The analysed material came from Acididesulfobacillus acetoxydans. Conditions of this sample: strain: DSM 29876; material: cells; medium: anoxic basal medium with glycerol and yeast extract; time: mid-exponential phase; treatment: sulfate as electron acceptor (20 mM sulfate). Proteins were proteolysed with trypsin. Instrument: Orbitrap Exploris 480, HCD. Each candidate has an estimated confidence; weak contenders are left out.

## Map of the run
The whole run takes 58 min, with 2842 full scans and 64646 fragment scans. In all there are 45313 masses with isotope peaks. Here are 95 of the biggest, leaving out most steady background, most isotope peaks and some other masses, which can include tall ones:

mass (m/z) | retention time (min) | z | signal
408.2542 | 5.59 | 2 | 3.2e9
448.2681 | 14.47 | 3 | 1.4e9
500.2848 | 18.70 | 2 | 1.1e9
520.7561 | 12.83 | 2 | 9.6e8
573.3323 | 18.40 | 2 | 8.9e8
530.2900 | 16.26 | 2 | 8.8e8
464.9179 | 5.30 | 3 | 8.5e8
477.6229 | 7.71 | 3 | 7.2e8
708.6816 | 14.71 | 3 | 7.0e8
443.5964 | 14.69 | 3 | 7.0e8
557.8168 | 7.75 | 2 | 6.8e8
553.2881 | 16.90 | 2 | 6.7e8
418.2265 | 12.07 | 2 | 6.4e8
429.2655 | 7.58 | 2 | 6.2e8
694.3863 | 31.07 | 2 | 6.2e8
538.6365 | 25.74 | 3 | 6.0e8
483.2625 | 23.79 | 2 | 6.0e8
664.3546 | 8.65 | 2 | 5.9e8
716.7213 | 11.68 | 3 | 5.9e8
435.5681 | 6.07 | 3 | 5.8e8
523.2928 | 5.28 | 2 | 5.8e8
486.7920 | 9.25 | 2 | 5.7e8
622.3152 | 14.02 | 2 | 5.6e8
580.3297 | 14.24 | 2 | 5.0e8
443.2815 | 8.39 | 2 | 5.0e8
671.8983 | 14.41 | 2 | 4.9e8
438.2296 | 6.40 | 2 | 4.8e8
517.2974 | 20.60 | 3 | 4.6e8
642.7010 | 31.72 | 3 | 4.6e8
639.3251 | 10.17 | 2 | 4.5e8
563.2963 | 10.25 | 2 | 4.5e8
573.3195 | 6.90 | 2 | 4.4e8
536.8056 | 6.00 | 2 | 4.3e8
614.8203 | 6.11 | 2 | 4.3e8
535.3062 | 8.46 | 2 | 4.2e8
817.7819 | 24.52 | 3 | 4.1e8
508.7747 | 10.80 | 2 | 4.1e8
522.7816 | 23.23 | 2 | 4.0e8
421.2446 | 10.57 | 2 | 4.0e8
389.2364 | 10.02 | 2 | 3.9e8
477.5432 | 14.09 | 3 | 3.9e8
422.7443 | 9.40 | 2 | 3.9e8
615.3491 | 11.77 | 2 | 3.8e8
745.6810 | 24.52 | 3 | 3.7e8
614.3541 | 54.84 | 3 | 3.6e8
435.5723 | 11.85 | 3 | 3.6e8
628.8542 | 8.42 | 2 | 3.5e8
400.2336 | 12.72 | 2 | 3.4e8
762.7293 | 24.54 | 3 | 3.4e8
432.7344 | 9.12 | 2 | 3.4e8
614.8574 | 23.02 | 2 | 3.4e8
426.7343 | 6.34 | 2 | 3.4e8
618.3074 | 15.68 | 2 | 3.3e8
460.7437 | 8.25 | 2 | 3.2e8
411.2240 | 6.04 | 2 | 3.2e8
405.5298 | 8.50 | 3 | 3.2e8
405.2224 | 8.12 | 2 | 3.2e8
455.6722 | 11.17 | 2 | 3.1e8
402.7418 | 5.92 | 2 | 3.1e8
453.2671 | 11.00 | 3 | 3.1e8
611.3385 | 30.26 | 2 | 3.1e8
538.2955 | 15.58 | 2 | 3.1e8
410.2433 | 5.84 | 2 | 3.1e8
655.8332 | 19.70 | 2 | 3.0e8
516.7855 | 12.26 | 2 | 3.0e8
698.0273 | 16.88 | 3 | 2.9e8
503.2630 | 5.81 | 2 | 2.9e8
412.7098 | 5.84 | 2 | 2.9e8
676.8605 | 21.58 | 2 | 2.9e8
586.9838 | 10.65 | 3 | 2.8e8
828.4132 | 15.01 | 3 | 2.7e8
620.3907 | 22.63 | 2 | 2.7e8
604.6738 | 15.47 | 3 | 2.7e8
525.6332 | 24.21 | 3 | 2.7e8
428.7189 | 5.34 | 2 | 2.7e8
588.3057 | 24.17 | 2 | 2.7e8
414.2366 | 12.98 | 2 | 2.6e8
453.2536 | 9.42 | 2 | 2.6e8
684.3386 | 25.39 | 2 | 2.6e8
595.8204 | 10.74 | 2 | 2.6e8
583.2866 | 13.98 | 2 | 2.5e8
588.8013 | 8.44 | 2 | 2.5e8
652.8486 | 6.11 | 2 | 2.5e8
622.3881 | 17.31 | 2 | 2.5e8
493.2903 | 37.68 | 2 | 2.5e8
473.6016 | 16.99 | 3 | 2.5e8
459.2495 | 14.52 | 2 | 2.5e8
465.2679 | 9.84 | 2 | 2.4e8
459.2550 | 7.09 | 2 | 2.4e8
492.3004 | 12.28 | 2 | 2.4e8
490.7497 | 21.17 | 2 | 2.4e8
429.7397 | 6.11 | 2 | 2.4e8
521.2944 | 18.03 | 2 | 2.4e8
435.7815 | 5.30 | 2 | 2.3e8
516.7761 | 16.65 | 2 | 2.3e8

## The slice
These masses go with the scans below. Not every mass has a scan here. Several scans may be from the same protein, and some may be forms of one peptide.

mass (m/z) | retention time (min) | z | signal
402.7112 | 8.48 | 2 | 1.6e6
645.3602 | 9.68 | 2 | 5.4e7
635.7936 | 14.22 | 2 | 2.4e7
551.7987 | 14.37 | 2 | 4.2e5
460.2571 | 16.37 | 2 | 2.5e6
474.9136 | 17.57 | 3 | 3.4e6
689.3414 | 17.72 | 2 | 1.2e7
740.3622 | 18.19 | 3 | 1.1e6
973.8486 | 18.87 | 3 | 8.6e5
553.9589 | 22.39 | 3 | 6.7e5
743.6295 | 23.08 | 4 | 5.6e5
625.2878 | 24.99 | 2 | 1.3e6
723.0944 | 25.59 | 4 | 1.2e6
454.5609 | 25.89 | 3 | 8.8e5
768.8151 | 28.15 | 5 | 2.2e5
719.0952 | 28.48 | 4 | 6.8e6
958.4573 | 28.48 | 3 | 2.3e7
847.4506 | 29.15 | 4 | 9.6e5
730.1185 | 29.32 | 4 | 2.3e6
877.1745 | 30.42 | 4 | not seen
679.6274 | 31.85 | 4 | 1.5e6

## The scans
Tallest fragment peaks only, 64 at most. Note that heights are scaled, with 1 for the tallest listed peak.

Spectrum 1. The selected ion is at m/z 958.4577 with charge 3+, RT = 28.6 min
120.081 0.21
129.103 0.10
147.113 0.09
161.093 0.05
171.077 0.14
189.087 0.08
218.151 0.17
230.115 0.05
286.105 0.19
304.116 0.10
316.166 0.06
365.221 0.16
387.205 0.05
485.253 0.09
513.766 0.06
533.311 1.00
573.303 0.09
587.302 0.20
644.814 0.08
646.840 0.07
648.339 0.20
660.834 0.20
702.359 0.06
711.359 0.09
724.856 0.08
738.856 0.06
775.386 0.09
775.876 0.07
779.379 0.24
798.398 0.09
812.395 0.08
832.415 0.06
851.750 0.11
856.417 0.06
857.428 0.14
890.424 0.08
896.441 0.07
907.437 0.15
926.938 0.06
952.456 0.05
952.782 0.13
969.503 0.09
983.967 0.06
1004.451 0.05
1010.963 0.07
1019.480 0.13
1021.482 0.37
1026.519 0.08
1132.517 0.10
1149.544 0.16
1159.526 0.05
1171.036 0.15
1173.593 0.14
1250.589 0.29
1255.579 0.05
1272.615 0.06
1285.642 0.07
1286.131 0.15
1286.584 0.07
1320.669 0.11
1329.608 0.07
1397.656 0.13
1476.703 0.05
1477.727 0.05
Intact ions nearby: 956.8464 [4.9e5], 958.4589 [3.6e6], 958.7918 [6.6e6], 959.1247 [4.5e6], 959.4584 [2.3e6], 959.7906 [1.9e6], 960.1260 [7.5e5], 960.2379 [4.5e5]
First choice: STDPGSKDKGGELGFFTQNQMDPAFAK - 99%
Source protein: peptidylprolyl isomerase (DEACI_0531, A0A8S0XV02)
What each peak is:
120.08: imm F
129.10: y1-H2O
147.11: y1
161.09: a2
171.08: b2-H2O
189.09: b2
218.15: y2
230.12: TQ internal
286.11: b3-H2O
304.12: b3
316.17: PAF internal
365.22: y3
387.21: PAFA internal
533.31: y5
648.34: y6
738.86: b15^2
779.38: y7
812.40: b16^2
907.44: y8
926.94: b18^2
952.46: p-H2O^3
952.78: p-NH3^3
983.97: b19^2
1004.45: y9-NH3
1021.48: y9
1132.52: y10-NH3
1149.54: y10
1159.53: b12
1171.04: b22^2
1250.59: y11
1255.58: b13-NH3
1272.62: b13
1397.66: y12
1476.70: b15

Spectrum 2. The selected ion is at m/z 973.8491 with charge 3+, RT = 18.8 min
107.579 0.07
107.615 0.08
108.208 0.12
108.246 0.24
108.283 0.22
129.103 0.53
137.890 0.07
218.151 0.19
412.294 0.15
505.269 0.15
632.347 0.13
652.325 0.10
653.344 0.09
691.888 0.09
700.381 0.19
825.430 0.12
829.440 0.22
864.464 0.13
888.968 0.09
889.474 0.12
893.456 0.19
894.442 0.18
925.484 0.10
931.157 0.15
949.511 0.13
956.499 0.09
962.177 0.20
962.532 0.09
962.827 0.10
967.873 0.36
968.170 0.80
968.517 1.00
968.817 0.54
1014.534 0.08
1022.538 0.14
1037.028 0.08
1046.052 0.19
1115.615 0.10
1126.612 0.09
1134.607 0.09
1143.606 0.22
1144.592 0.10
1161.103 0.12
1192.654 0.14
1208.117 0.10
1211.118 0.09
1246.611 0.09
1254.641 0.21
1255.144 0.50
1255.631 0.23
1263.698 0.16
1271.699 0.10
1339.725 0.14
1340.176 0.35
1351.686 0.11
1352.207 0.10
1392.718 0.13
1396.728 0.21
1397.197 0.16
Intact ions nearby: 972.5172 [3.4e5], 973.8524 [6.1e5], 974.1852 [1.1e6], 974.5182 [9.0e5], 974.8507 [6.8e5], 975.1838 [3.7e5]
First choice: KLGLSTNDSQVKQQEAGLKQNFGTEAK - 99%
Source protein: peptidylprolyl isomerase (DEACI_0531, A0A8S0XV02)
What each peak is:
129.10: y1-H2O
218.15: y2
412.29: b4
505.27: y5
632.35: y12^2
652.33: y6
700.38: b13^2
829.44: b8
864.46: b16^2
888.97: y16^2
889.47: y16^2 M+1
893.46: y25^3
894.44: y8
931.16: y26^3
949.51: b18^2
968.17: p-NH3^3
1022.54: y9
1037.03: y19-H2O^2
1046.05: y19^2
1115.62: a11
1134.61: b21^2
1143.61: b11
1192.65: y11
1208.12: b22^2
1211.12: y22^2
1254.64: y23^2
1255.14: y23^2 M+1
1263.70: y12
1271.70: b12
1351.69: b25^2
1392.72: y13

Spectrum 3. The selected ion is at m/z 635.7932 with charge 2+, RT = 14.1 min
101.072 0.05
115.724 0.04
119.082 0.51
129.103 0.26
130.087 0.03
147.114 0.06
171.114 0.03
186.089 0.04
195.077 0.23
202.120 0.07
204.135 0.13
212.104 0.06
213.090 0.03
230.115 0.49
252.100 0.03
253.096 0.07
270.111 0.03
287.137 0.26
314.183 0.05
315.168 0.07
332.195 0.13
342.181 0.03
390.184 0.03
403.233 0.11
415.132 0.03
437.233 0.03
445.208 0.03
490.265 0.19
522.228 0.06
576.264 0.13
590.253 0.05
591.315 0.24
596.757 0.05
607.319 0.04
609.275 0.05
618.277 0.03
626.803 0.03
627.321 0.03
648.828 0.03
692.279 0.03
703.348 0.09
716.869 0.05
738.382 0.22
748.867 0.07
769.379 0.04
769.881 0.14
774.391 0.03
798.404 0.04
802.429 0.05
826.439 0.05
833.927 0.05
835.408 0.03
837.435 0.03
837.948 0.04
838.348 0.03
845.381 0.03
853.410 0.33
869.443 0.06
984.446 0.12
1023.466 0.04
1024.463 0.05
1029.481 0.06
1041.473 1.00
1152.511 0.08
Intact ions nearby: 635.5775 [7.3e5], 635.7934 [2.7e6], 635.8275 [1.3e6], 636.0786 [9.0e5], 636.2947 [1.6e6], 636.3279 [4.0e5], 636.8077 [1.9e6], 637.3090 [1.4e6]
First choice: TQGMDFTSAQGK - 99%
Source protein: peptidylprolyl isomerase (DEACI_0531, A0A8S0XV02)
What each peak is:
101.07: imm Q
129.10: y1-H2O
130.09: y1-NH3
147.11: y1
186.09: QG internal
202.12: a2
204.14: y2
212.10: b2-H2O
213.09: b2-NH3
230.12: b2
270.11: b3-NH3
287.14: b3
314.18: y3-H2O
315.17: y3-NH3
332.20: y3
403.23: y4
490.27: y5
576.26: y11-H2O^2
591.32: y6
738.38: y7
853.41: y8
984.45: y9
1023.47: y10-H2O
1041.47: y10
1152.51: y11-NH3

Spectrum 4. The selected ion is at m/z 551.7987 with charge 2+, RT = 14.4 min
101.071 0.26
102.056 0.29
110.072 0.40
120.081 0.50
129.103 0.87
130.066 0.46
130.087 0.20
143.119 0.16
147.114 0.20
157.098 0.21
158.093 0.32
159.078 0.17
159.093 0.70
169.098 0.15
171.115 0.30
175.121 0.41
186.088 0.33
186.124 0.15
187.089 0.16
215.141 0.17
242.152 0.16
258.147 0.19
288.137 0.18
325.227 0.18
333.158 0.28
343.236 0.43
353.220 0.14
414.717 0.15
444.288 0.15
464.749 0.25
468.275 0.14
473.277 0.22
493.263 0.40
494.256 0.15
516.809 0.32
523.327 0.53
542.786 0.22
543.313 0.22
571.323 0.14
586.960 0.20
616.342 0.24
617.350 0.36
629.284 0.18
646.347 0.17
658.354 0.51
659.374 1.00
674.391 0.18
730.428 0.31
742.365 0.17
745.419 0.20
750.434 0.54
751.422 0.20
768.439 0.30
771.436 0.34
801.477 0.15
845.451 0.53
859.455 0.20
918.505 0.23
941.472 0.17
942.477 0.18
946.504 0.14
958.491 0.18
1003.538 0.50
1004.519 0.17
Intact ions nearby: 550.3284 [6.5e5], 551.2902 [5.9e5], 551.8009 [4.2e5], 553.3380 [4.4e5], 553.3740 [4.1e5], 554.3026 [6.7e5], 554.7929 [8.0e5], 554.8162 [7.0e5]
First choice: VGTWSQTPVK - 99%
Source protein: peptidylprolyl isomerase (DEACI_0531, A0A8S0XV02)
What each peak is:
101.07: imm Q
129.10: a2
130.09: y1-NH3
147.11: y1
157.10: b2
159.09: imm W
258.15: b3
325.23: y3-H2O
343.24: y3
414.72: y7-NH3^2
444.29: y4
464.75: y8-H2O^2
493.26: y9-H2O^2
542.79: p-H2O^2
659.37: y6
742.37: b7-H2O
845.45: y7
946.50: y8
1003.54: y9
Likely co-fragmented peptide: NAFIANPTQK [z=2] - b2 186.09, b3 333.16, y4 473.28, y6 658.35, y7 771.44, y8 918.51

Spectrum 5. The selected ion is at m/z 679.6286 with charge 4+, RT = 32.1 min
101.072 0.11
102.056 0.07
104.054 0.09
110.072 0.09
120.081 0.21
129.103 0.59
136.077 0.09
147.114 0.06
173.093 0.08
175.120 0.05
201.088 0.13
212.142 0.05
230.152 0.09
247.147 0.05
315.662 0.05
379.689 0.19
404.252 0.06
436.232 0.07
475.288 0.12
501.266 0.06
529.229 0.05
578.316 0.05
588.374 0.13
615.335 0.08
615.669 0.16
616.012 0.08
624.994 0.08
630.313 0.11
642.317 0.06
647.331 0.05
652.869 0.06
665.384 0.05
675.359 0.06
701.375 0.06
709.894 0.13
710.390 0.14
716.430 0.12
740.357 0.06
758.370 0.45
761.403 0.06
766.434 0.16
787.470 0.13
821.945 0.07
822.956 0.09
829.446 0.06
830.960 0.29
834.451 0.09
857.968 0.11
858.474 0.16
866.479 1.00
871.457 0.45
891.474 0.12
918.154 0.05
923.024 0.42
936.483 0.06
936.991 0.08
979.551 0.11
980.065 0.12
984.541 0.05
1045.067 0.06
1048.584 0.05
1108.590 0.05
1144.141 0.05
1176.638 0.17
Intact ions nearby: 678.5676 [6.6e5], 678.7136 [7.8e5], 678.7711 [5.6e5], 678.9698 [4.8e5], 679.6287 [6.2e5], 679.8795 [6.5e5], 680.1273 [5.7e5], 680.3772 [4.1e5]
First choice: TKAEAEQIIAELNKGANFAQLAKEK - 99%
Source protein: peptidylprolyl isomerase (DEACI_0531, A0A8S0XV02)
What each peak is:
101.07: imm Q
102.06: imm E
120.08: imm F
129.10: y1-H2O
147.11: y1
173.09: AE-CO internal
201.09: AE internal
212.14: b2-H2O
230.15: b2
315.66: b6^2
379.69: b7^2
404.25: y3
436.23: b8^2
475.29: y4
501.27: b5
588.37: y5
630.31: b6
652.87: y12^2
675.36: p-NH3^4
701.38: y13-NH3^2
709.89: y13^2
710.39: y13^2 M+1
716.43: y6
740.36: b7-H2O
758.37: b7
766.43: y14^2
787.47: y7
821.95: y15-H2O^2
829.45: y23^3
830.96: y15^2
834.45: b16^2
857.97: y16-NH3^2
858.47: y16-NH3^2 M+1
866.48: y16^2
871.46: b8
891.47: b17^2
923.02: y17^2
979.55: y18^2
984.54: b9
1048.58: y9
1176.64: y11

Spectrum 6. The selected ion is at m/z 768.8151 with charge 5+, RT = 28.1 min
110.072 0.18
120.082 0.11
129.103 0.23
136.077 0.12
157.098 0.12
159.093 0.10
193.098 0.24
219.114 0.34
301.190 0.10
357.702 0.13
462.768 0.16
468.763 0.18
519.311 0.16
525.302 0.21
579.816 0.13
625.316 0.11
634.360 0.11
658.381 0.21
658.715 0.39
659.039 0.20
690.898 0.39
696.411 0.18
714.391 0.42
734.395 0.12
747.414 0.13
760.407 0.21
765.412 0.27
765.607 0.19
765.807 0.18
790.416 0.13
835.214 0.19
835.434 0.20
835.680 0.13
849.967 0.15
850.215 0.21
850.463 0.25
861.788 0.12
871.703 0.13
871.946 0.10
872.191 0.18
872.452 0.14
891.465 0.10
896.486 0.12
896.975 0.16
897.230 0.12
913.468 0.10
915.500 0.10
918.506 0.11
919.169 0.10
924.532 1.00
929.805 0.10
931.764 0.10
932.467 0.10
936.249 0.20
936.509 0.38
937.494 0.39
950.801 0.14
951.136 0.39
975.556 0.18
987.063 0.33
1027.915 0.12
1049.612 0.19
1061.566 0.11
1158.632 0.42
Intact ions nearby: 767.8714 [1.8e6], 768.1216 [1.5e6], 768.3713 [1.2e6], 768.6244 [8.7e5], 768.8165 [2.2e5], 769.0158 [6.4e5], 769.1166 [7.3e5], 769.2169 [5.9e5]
First choice: VGTWSQTPVKSSYGYHIILVEAHKPAVTPDFNAVK - 60%
Source protein: peptidylprolyl isomerase (DEACI_0531, A0A8S0XV02), if the peptide is right
What each peak is:
110.07: imm H
120.08: imm F
129.10: a2
136.08: imm Y
157.10: b2
159.09: imm W
579.82: y11^2
765.41: p-NH3^5
765.61: p-NH3^5 M+1
765.81: p-NH3^5 M+2
790.42: y7
891.47: y8
918.51: y17^2
1061.57: y10
1158.63: y11

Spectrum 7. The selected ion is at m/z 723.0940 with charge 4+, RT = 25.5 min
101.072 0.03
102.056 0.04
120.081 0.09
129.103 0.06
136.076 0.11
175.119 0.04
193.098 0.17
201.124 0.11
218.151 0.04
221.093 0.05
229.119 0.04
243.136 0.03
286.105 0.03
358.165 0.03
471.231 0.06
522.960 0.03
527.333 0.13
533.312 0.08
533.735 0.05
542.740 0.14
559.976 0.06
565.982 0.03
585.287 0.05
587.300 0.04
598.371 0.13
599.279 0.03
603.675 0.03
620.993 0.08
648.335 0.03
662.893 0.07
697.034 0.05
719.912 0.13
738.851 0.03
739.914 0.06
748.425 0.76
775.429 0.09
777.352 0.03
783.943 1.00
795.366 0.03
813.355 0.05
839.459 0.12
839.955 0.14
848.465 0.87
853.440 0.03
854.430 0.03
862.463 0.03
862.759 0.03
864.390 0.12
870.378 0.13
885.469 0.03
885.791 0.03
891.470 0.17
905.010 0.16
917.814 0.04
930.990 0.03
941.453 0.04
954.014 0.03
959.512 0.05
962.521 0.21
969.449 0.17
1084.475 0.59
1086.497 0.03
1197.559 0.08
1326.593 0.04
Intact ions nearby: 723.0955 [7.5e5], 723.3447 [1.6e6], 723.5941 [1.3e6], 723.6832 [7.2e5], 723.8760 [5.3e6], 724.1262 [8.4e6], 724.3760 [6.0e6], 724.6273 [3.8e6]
Against scan 1, the neutral mass is about 16.00 Da heavier. The peaks in common include scan 1's b15^2, y2, y5 and y6. Moved by the same mass: that scan's y7 to 795.37.
First choice: STDPGSKDKGGELGFFTQNQM[Oxidation]DPAFAK - 60%
Source protein: peptidylprolyl isomerase (DEACI_0531, A0A8S0XV02), if the peptide is right
What each peak is:
101.07: imm Q
102.06: imm E
120.08: imm F
129.10: y1-H2O
201.12: y2-NH3
218.15: y2
286.11: b3-H2O
533.31: y5
648.34: y6
738.85: b15^2
777.35: y7-H2O
795.37: y7
862.76: y24^3

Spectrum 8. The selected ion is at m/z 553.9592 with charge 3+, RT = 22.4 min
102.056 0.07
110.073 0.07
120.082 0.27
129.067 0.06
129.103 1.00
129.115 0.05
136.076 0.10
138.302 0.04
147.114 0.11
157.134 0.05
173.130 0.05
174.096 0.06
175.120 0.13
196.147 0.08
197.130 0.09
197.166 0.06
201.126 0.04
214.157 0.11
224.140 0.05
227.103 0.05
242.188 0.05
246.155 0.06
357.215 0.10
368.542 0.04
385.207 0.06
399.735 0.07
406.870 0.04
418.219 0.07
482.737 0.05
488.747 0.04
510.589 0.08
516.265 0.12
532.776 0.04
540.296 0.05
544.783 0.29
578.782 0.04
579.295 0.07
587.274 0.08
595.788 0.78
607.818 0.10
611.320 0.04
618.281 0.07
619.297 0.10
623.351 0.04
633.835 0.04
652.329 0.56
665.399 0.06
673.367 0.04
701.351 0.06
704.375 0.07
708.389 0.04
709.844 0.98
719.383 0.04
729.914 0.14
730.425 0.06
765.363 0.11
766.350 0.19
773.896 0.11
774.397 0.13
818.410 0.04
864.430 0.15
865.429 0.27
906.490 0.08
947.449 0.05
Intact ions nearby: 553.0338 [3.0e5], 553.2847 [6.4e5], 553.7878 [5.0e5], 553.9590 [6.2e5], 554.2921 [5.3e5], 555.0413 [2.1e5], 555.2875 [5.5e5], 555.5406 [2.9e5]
First choice: LKDLPEEMFPRER - 99%
Source protein: RadC-like JAB domain protein (DEACI_0061, A0A8S0W632)
What each peak is:
102.06: imm E
120.08: imm F
129.12: imm R
175.12: y1
227.10: PE internal
242.19: b2
357.22: b3
418.22: y6^2
482.74: y7^2
516.27: y12^3
540.30: y4-NH3
587.27: y9-NH3^2
595.79: y9^2
652.33: y10^2
709.84: y11^2
773.90: y12^2
774.40: y12^2 M+1
818.41: y6-NH3
947.45: y7-NH3

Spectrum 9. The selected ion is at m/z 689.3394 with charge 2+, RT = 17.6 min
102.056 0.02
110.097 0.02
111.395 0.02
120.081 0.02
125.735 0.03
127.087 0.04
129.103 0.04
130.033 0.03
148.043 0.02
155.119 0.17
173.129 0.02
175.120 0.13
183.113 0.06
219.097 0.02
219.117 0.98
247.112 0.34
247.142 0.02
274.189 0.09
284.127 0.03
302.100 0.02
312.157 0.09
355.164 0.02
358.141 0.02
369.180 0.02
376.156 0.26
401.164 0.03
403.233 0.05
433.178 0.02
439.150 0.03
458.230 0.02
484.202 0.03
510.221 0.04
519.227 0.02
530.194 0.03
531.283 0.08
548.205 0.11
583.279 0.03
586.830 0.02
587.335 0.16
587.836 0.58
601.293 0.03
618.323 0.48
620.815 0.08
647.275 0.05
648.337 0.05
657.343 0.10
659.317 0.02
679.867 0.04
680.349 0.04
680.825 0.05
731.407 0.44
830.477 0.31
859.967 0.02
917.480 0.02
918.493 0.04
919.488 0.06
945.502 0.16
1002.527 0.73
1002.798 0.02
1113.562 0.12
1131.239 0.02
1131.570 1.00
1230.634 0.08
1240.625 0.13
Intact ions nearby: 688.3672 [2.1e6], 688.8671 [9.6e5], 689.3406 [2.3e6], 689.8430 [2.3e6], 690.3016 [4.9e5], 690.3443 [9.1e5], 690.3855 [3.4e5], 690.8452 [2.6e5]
First choice: M[Oxidation]VEGDVISQEVR - 99%
Source protein: peptidylprolyl isomerase (DEACI_0531, A0A8S0XV02)
What each peak is:
102.06: imm E
175.12: y1
183.11: b2-CH4SO
219.12: a2
247.11: b2
274.19: y2
302.10: EGD internal
312.16: b3-CH4SO
358.14: b3-H2O
369.18: b4-CH4SO
376.16: b3
403.23: y3
433.18: b4
458.23: ISQE internal
530.19: b5-H2O
548.21: b5
583.28: b6-CH4SO
601.29: y5-NH3
618.32: y5
647.28: b6
657.34: p-CH4SO^2
680.83: p-NH3^2
731.41: y6
830.48: y7
945.50: y8
1002.53: y9
1113.56: y10-H2O
1131.57: y10
1230.63: y11

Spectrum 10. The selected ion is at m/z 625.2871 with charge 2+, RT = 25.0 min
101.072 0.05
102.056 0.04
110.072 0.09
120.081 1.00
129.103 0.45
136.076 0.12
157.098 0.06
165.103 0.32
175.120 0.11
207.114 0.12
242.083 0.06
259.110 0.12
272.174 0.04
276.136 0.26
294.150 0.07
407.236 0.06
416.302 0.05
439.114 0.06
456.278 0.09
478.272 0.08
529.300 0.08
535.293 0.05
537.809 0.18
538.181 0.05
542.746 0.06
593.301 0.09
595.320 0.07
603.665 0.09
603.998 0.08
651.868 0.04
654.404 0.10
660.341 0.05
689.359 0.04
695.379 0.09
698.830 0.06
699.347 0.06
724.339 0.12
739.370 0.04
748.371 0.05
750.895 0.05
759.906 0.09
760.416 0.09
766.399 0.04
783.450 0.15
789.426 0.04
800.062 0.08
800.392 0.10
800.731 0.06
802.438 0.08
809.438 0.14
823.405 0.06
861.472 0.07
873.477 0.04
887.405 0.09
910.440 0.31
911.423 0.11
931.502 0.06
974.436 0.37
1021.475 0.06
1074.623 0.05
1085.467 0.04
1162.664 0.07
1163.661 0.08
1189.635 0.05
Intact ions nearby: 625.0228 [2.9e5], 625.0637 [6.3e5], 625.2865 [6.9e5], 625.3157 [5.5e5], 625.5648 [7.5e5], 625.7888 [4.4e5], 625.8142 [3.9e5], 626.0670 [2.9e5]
First choice: FQSYMDALM[Oxidation]K - 99%
Source protein: peptidylprolyl isomerase (DEACI_0531, A0A8S0XV02)
What each peak is:
101.07: imm Q
120.08: imm F
129.10: y1-H2O
136.08: imm Y
259.11: b2-NH3
276.14: b2
294.15: y2
407.24: y3
478.27: y4
529.30: y5-CH4SO
542.75: y9-H2O^2
593.30: y5
660.34: y6-CH4SO
724.34: y6
823.41: y7-CH4SO
887.41: y7
910.44: y8-CH4SO
974.44: y8
1085.47: y9-NH3

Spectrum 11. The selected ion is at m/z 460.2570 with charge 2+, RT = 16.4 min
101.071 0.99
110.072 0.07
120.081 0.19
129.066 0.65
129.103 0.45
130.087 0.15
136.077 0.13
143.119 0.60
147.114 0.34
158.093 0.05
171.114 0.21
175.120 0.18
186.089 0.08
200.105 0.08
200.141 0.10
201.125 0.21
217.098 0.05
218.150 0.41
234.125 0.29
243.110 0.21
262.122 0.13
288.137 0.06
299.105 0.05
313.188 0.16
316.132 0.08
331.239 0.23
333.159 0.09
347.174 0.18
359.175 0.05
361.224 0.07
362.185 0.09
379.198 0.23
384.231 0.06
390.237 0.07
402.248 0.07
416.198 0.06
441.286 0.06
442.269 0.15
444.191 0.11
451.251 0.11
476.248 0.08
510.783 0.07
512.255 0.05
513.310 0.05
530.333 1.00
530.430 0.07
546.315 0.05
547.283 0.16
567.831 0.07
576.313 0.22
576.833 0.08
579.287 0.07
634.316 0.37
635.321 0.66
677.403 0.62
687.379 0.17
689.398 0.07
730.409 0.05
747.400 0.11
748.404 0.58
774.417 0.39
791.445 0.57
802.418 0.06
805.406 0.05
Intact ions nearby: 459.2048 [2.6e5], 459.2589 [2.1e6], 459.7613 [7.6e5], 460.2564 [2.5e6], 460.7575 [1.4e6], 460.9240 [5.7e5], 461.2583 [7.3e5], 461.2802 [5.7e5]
First choice: GANFAQLAK - 99%
Source protein: peptidylprolyl isomerase (DEACI_0531, A0A8S0XV02)
What each peak is:
101.07: a2
120.08: imm F
129.07: b2
129.10: y1-H2O
130.09: y1-NH3
147.11: y1
158.09: AN-CO internal
186.09: AN internal
200.11: AQ internal
200.14: y2-H2O
201.13: y2-NH3
218.15: y2
234.13: NF-CO internal
243.11: b3
262.12: NF internal
313.19: AQL internal
331.24: y3
333.16: ANF internal
347.17: FAQ internal
441.29: y4-H2O
442.27: y4-NH3
444.19: b5-NH3
451.25: p-H2O^2
513.31: y5-NH3
530.33: y5
677.40: y6
774.42: y7-NH3
791.45: y7
Likely co-fragmented peptide: GILSADSVR [z=2] - b2 171.11, y1 175.12, y4 476.25, y5 547.28, y6 634.32, y7 747.40

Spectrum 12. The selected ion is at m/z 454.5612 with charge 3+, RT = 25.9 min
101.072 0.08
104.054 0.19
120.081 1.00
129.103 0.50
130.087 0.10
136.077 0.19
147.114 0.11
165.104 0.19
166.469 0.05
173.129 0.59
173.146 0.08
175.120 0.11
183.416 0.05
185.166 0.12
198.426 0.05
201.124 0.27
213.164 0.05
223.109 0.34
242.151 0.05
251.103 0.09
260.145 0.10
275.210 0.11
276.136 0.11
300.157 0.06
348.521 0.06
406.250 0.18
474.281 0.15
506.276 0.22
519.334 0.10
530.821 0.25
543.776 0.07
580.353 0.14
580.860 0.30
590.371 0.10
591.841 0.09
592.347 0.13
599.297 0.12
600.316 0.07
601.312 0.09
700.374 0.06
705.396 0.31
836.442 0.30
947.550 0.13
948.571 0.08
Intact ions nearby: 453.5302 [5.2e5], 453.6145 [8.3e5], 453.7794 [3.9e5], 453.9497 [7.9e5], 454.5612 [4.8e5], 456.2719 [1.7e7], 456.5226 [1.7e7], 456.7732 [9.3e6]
Relative to scan 10, this peptide measures about 112.10 Da heavier. Shared peaks include that scan's b2. Shifted by that mass: that scan's y2 to 406.25 (y3 here), y3 to 519.33 (y4 here), y4 to 590.37 (y5 here), y5 to 705.40 (y6 here), y6 to 836.44 (y7 here).
First choice: FQSYMDALMKK - 99%
Source protein: peptidylprolyl isomerase (DEACI_0531, A0A8S0XV02)
What each peak is:
101.07: imm Q
104.05: imm M
120.08: imm F
129.10: y1-H2O
130.09: y1-NH3
136.08: imm Y
147.11: y1
275.21: y2
276.14: b2
300.16: DAL internal
406.25: y3
519.33: y4
543.78: y9^2
590.37: y5
705.40: y6
836.44: y7

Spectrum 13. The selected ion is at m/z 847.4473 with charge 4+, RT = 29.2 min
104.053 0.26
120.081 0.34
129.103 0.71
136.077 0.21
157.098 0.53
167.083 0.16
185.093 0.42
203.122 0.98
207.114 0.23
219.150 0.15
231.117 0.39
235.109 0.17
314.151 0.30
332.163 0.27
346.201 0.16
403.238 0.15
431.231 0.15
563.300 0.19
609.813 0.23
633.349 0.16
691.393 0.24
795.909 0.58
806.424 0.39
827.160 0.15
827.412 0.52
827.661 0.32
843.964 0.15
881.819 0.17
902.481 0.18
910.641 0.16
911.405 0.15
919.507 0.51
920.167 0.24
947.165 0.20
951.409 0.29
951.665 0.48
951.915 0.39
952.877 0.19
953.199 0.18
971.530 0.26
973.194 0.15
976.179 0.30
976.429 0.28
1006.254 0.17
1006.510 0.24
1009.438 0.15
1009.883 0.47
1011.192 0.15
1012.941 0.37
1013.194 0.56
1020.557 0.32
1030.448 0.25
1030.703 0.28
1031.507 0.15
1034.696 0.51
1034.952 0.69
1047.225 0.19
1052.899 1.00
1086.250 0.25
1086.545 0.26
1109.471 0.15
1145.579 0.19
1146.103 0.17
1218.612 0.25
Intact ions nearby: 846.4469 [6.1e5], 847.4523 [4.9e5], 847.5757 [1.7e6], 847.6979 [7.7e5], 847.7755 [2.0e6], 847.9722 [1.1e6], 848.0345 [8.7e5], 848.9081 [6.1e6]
First choice: MVEGDVISQEVRKLGLSTNDSQVKQQEAGLK - 60%
Source protein: peptidylprolyl isomerase (DEACI_0531, A0A8S0XV02), if the peptide is right
What each peak is:
104.05: imm M
129.10: y1-H2O
203.12: a2
231.12: b2
332.16: a3
881.82: y24^3
919.51: y25^3
1009.88: y28^3
1052.90: y29^3
1086.55: b20^2

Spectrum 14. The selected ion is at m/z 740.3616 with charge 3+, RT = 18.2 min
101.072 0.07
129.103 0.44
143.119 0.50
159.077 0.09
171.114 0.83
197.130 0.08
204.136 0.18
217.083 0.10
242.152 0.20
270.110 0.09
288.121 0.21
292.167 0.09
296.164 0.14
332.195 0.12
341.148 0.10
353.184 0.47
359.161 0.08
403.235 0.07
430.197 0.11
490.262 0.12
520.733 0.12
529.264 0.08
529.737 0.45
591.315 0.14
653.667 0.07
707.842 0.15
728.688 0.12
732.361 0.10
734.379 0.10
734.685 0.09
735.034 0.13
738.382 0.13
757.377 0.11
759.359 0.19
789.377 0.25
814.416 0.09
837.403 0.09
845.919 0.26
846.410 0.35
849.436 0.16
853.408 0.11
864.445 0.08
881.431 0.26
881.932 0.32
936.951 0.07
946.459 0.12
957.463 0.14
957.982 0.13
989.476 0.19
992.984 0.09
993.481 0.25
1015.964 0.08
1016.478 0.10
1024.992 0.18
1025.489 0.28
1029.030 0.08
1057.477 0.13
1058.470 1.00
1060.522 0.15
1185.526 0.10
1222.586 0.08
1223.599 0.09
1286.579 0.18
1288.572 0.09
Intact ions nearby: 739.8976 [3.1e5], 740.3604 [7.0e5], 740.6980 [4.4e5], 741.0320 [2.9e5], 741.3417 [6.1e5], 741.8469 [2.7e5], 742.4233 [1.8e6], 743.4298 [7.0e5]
Relative to scan 3, the neutral mass is about 948.49 Da heavier. Shared peaks include that scan's y2, y3, y4, y5, y6, y7 and y8.
First choice: VAASEALYKTQGM[Oxidation]DFTSAQGK - 99%
Source protein: peptidylprolyl isomerase (DEACI_0531, A0A8S0XV02)
What each peak is:
101.07: imm Q
129.10: y1-H2O
143.12: a2
159.08: AS internal
171.11: b2
204.14: y2
217.08: SE internal
242.15: b3
270.11: ASE-H2O internal
288.12: ASE internal
292.17: YK internal
296.16: y6^2
332.20: y3
359.16: AASE internal
403.24: y4
490.26: y5
520.73: y10-NH3^2
529.26: b6
591.32: y6
707.84: y13^2
732.36: b14-H2O^2
734.69: p-NH3^3
738.38: y7
757.38: y14-CH4SO^2
789.38: y14^2
837.40: y15-NH3^2
845.92: y15^2
849.44: y16-CH4SO^2
853.41: y8
881.43: y16^2
881.93: y16^2 M+1
936.95: y17-H2O^2
989.48: y18^2
1016.48: y19-NH3^2
1024.99: y19^2
1025.49: y19^2 M+1
1057.48: y10
1060.52: y20^2
1185.53: y11
1222.59: y12-CH4SO
1223.60: y12-CH4SO M+1
1286.58: y12

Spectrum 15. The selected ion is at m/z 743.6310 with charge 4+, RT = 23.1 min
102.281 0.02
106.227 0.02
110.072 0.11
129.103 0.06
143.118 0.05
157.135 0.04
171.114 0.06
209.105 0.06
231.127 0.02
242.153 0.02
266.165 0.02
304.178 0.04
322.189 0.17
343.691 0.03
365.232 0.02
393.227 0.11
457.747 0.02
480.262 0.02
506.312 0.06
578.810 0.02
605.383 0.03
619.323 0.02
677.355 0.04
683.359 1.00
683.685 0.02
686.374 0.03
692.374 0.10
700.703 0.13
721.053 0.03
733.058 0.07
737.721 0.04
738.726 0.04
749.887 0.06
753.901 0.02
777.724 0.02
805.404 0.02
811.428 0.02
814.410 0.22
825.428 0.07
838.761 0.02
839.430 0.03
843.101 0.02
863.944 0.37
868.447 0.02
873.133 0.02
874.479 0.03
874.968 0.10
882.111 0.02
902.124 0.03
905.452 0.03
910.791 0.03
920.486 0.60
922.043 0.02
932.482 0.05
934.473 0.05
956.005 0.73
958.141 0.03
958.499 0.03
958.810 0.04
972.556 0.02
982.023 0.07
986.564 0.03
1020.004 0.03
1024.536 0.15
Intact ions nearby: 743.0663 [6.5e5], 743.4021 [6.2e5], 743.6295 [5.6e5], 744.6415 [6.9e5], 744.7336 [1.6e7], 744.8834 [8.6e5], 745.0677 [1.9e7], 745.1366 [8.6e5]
First choice: VAASEALYKTQGMDFTSAQGKQAEAQLK - 90%
Source protein: peptidylprolyl isomerase (DEACI_0531, A0A8S0XV02)
What each peak is:
129.10: y1-H2O
143.12: a2
171.11: b2
242.15: b3
753.90: y14^2
805.40: b8
811.43: y15^2
838.76: y23^3
905.45: y17^2
910.79: y25^3
934.47: y26^3
958.14: y27^3
972.56: y9
1020.00: y19^2

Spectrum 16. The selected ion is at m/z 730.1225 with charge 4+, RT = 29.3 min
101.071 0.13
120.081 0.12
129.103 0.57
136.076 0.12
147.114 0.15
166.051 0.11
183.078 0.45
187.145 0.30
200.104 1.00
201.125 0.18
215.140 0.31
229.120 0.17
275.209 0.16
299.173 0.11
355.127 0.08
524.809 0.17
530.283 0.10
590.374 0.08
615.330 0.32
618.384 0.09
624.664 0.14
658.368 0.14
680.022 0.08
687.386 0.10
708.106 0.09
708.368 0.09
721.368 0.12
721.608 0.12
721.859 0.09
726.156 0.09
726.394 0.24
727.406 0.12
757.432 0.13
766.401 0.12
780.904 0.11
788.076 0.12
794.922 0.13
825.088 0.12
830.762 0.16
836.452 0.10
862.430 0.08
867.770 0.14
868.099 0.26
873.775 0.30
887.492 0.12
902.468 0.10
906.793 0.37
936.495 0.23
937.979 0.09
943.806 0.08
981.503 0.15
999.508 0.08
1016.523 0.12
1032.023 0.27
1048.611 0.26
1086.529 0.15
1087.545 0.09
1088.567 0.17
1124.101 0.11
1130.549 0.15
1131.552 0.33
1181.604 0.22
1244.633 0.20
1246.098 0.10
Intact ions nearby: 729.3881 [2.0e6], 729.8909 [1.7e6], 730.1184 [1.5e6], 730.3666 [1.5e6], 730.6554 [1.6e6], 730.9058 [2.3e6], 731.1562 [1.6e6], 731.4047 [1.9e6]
Relative to scan 12, the neutral mass is about 1555.80 Da heavier. The peaks in common include that scan's y1, y2, y5 and y7.
First choice: AQVEQDALTSAKDAKFQSYMDALMKK - 99%
Source protein: peptidylprolyl isomerase (DEACI_0531, A0A8S0XV02)
What each peak is:
101.07: imm Q
120.08: imm F
129.10: y1-H2O
136.08: imm Y
147.11: y1
183.08: b2-NH3
187.15: LT-CO internal
200.10: b2
201.13: VE-CO internal
215.14: LT internal
229.12: VE internal
275.21: y2
299.17: b3
590.37: y5
687.39: y6-H2O
780.90: y13^2
788.08: y21^3
830.76: y22^3
836.45: y7
873.78: y23^3
902.47: y15^2
906.79: y24^3
937.98: y16^2
981.50: y17^2
999.51: y8
1032.02: y18^2
1086.53: y9
1088.57: y19^2
1124.10: y20^2
1181.60: y21^2

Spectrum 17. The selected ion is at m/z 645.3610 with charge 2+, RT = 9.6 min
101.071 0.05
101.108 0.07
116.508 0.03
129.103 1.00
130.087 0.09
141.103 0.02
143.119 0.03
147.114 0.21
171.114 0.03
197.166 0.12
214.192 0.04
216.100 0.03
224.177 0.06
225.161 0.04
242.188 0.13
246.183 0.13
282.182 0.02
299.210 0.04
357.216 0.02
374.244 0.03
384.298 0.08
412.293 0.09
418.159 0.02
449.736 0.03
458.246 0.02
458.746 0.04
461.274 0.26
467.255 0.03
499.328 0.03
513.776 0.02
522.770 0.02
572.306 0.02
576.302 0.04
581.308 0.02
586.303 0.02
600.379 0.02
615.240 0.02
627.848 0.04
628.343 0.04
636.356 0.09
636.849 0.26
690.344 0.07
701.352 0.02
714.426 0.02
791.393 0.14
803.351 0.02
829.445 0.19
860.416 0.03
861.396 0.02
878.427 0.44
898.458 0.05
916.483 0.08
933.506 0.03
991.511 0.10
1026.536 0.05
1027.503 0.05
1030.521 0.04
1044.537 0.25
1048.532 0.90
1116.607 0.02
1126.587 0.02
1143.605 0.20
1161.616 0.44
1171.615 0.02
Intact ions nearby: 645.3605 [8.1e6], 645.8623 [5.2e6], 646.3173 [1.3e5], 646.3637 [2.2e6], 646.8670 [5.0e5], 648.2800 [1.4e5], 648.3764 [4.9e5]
Against scan 2, this peptide measures about 1629.82 Da lighter. The peaks in common include scan 2's b4, b8 and b11.
First choice: KLGLSTNDSQVK - 99%
Source protein: peptidylprolyl isomerase (DEACI_0531, A0A8S0XV02)
What each peak is:
101.07: imm Q
101.11: a1
129.10: y1-H2O
130.09: y1-NH3
143.12: LG-CO internal
147.11: y1
171.11: LG internal
214.19: a2
216.10: TN internal
224.18: b2-H2O
225.16: b2-NH3
242.19: b2
246.18: y2
282.18: b3-NH3
299.21: b3
357.22: y3-NH3
374.24: y3
384.30: a4
412.29: b4
418.16: STND internal
449.74: b9-H2O^2
458.75: b9^2
461.27: y4
499.33: b5
522.77: b10^2
572.31: b11^2
576.30: y5
581.31: y11^2
600.38: b6
636.36: p-H2O^2
636.85: p-NH3^2
690.34: y6
791.39: y7
829.45: b8
860.42: y8-H2O
861.40: y8-NH3
878.43: y8
916.48: b9
991.51: y9
1026.54: b10-H2O
1027.50: b10-NH3
1030.52: y10-H2O
1044.54: b10
1048.53: y10
1126.59: b11-NH3
1143.61: b11
1161.62: y11

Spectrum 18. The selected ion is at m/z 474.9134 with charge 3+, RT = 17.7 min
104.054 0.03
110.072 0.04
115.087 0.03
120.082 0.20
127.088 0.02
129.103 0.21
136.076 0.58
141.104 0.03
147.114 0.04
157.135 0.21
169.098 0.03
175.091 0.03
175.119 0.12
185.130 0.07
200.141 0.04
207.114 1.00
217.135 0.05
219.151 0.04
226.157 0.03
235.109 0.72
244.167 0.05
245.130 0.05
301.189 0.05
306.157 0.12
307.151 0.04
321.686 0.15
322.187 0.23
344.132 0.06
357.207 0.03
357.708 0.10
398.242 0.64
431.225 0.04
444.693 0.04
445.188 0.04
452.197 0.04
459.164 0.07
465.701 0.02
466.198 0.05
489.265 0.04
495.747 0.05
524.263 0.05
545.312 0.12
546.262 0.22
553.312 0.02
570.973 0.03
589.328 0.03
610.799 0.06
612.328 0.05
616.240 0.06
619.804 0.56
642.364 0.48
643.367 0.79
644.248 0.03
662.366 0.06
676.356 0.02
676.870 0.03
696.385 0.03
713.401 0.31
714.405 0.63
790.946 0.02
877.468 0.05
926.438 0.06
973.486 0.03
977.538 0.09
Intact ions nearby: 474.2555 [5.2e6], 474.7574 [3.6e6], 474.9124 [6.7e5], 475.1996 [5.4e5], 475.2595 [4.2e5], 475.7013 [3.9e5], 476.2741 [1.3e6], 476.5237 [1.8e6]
First choice: ALFTERENGVMR - 99%
Source protein: Orotate phosphoribosyltransferase (pyrE, A0A8S0X0Y9)
What each peak is:
104.05: imm M
120.08: imm F
157.14: a2
175.12: y1
185.13: b2
306.16: y2
431.23: y7^2
495.75: y8^2
546.26: y9^2
610.80: y10-H2O^2
619.80: y10^2
676.36: y11^2
Likely co-fragmented peptide: AYAPFPGPK [z=2] - y1 147.11, b2 235.11, y2 244.17, y3 301.19, y4 398.24, y5 545.31, y6 642.36, y7 713.40

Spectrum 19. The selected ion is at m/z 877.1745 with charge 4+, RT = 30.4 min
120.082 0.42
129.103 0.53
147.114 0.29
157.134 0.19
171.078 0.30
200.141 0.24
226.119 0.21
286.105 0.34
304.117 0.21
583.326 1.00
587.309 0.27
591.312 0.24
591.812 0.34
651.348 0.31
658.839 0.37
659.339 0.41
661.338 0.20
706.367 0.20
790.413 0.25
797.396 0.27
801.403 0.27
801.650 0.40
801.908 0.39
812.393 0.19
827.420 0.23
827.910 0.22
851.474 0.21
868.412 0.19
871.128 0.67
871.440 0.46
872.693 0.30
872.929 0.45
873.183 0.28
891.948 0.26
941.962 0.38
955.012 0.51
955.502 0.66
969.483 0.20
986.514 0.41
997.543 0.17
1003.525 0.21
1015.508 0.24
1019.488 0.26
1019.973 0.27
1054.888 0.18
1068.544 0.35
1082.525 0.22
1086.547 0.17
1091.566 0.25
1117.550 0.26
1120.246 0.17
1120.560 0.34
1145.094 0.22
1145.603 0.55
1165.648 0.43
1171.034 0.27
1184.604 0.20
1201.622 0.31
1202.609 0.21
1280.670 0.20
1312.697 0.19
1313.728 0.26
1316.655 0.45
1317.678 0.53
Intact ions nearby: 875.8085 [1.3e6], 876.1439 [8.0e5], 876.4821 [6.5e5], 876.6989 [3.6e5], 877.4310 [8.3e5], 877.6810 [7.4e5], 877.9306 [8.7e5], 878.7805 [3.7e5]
Compared with scan 1, this peptide measures about 632.32 Da heavier. Shared peaks include that scan's b3, b16^2, b22^2 and y1. Shifted by that mass: that scan's y3 to 997.54 (y9 here), y5 to 1165.65 (y11 here), y6 to 1280.67 (y12 here).
First choice: STDPGSKDKGGELGFFTQNQMDPAFAKAAFSQK - 90%
Source protein: peptidylprolyl isomerase (DEACI_0531, A0A8S0XV02)
What each peak is:
120.08: imm F
129.10: y1-H2O
147.11: y1
171.08: b2-H2O
286.11: b3-H2O
304.12: b3
583.33: y11^2
651.35: y6
706.37: y13^2
801.40: y30^4
801.65: y30^4 M+1
801.91: y30^4 M+2
812.39: b16^2
827.42: y15^2
872.69: p-H2O^4
872.93: p-NH3^4
873.18: p-NH3^4 M+1
941.96: y17^2
997.54: y9
1015.51: y18^2
1117.55: y20^2
1165.65: y11
1171.03: b22^2
1280.67: y12

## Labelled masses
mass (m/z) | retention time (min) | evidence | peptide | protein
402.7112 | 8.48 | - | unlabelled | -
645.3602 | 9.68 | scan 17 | KLGLSTNDSQVK | peptidylprolyl isomerase (A0A8S0XV02)
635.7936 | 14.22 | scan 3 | TQGMDFTSAQGK | peptidylprolyl isomerase (A0A8S0XV02)
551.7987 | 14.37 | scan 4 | VGTWSQTPVK | peptidylprolyl isomerase (A0A8S0XV02)
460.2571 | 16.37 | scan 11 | GANFAQLAK | peptidylprolyl isomerase (A0A8S0XV02)
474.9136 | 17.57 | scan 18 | ALFTERENGVMR | pyrE
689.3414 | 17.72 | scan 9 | M[Oxidation]VEGDVISQEVR | peptidylprolyl isomerase (A0A8S0XV02)
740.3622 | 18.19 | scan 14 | VAASEALYKTQGM[Oxidation]DFTSAQGK | peptidylprolyl isomerase (A0A8S0XV02)
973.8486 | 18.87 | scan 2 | KLGLSTNDSQVKQQEAGLKQNFGTEAK | peptidylprolyl isomerase (A0A8S0XV02)
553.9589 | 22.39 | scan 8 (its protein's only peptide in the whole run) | LKDLPEEMFPRER | RadC-like JAB domain protein (A0A8S0W632) (rests on one peptide)
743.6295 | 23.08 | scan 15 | VAASEALYKTQGMDFTSAQGKQAEAQLK | peptidylprolyl isomerase (A0A8S0XV02)
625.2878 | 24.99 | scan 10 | FQSYMDALM[Oxidation]K | peptidylprolyl isomerase (A0A8S0XV02)
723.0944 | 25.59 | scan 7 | STDPGSKDKGGELGFFTQNQM[Oxidation]DPAFAK (uncertain) | peptidylprolyl isomerase (A0A8S0XV02), if the peptide is right
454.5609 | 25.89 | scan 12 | FQSYMDALMKK | peptidylprolyl isomerase (A0A8S0XV02)
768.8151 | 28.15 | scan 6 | VGTWSQTPVKSSYGYHIILVEAHKPAVTPDFNAVK (uncertain) | peptidylprolyl isomerase (A0A8S0XV02), if the peptide is right
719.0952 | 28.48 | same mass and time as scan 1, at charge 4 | STDPGSKDKGGELGFFTQNQMDPAFAK | peptidylprolyl isomerase (A0A8S0XV02)
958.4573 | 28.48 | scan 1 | STDPGSKDKGGELGFFTQNQMDPAFAK | peptidylprolyl isomerase (A0A8S0XV02)
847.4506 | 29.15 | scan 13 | MVEGDVISQEVRKLGLSTNDSQVKQQEAGLK (uncertain) | peptidylprolyl isomerase (A0A8S0XV02), if the peptide is right
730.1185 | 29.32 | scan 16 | AQVEQDALTSAKDAKFQSYMDALMKK | peptidylprolyl isomerase (A0A8S0XV02)
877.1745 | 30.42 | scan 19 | STDPGSKDKGGELGFFTQNQMDPAFAKAAFSQK | peptidylprolyl isomerase (A0A8S0XV02)
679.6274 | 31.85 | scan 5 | TKAEAEQIIAELNKGANFAQLAKEK | peptidylprolyl isomerase (A0A8S0XV02)

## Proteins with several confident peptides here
- Scans 1, 2, 3, 4, 5, 9, 10, 11, 12, 14, 15, 16, 17 and 19: 14 peptides of peptidylprolyl isomerase (DEACI_0531, A0A8S0XV02). These scans cover residues 47-74, 81-119, 181-248 and 274-299 of its 323 residues. Scans 6, 7 and 13 may belong here too.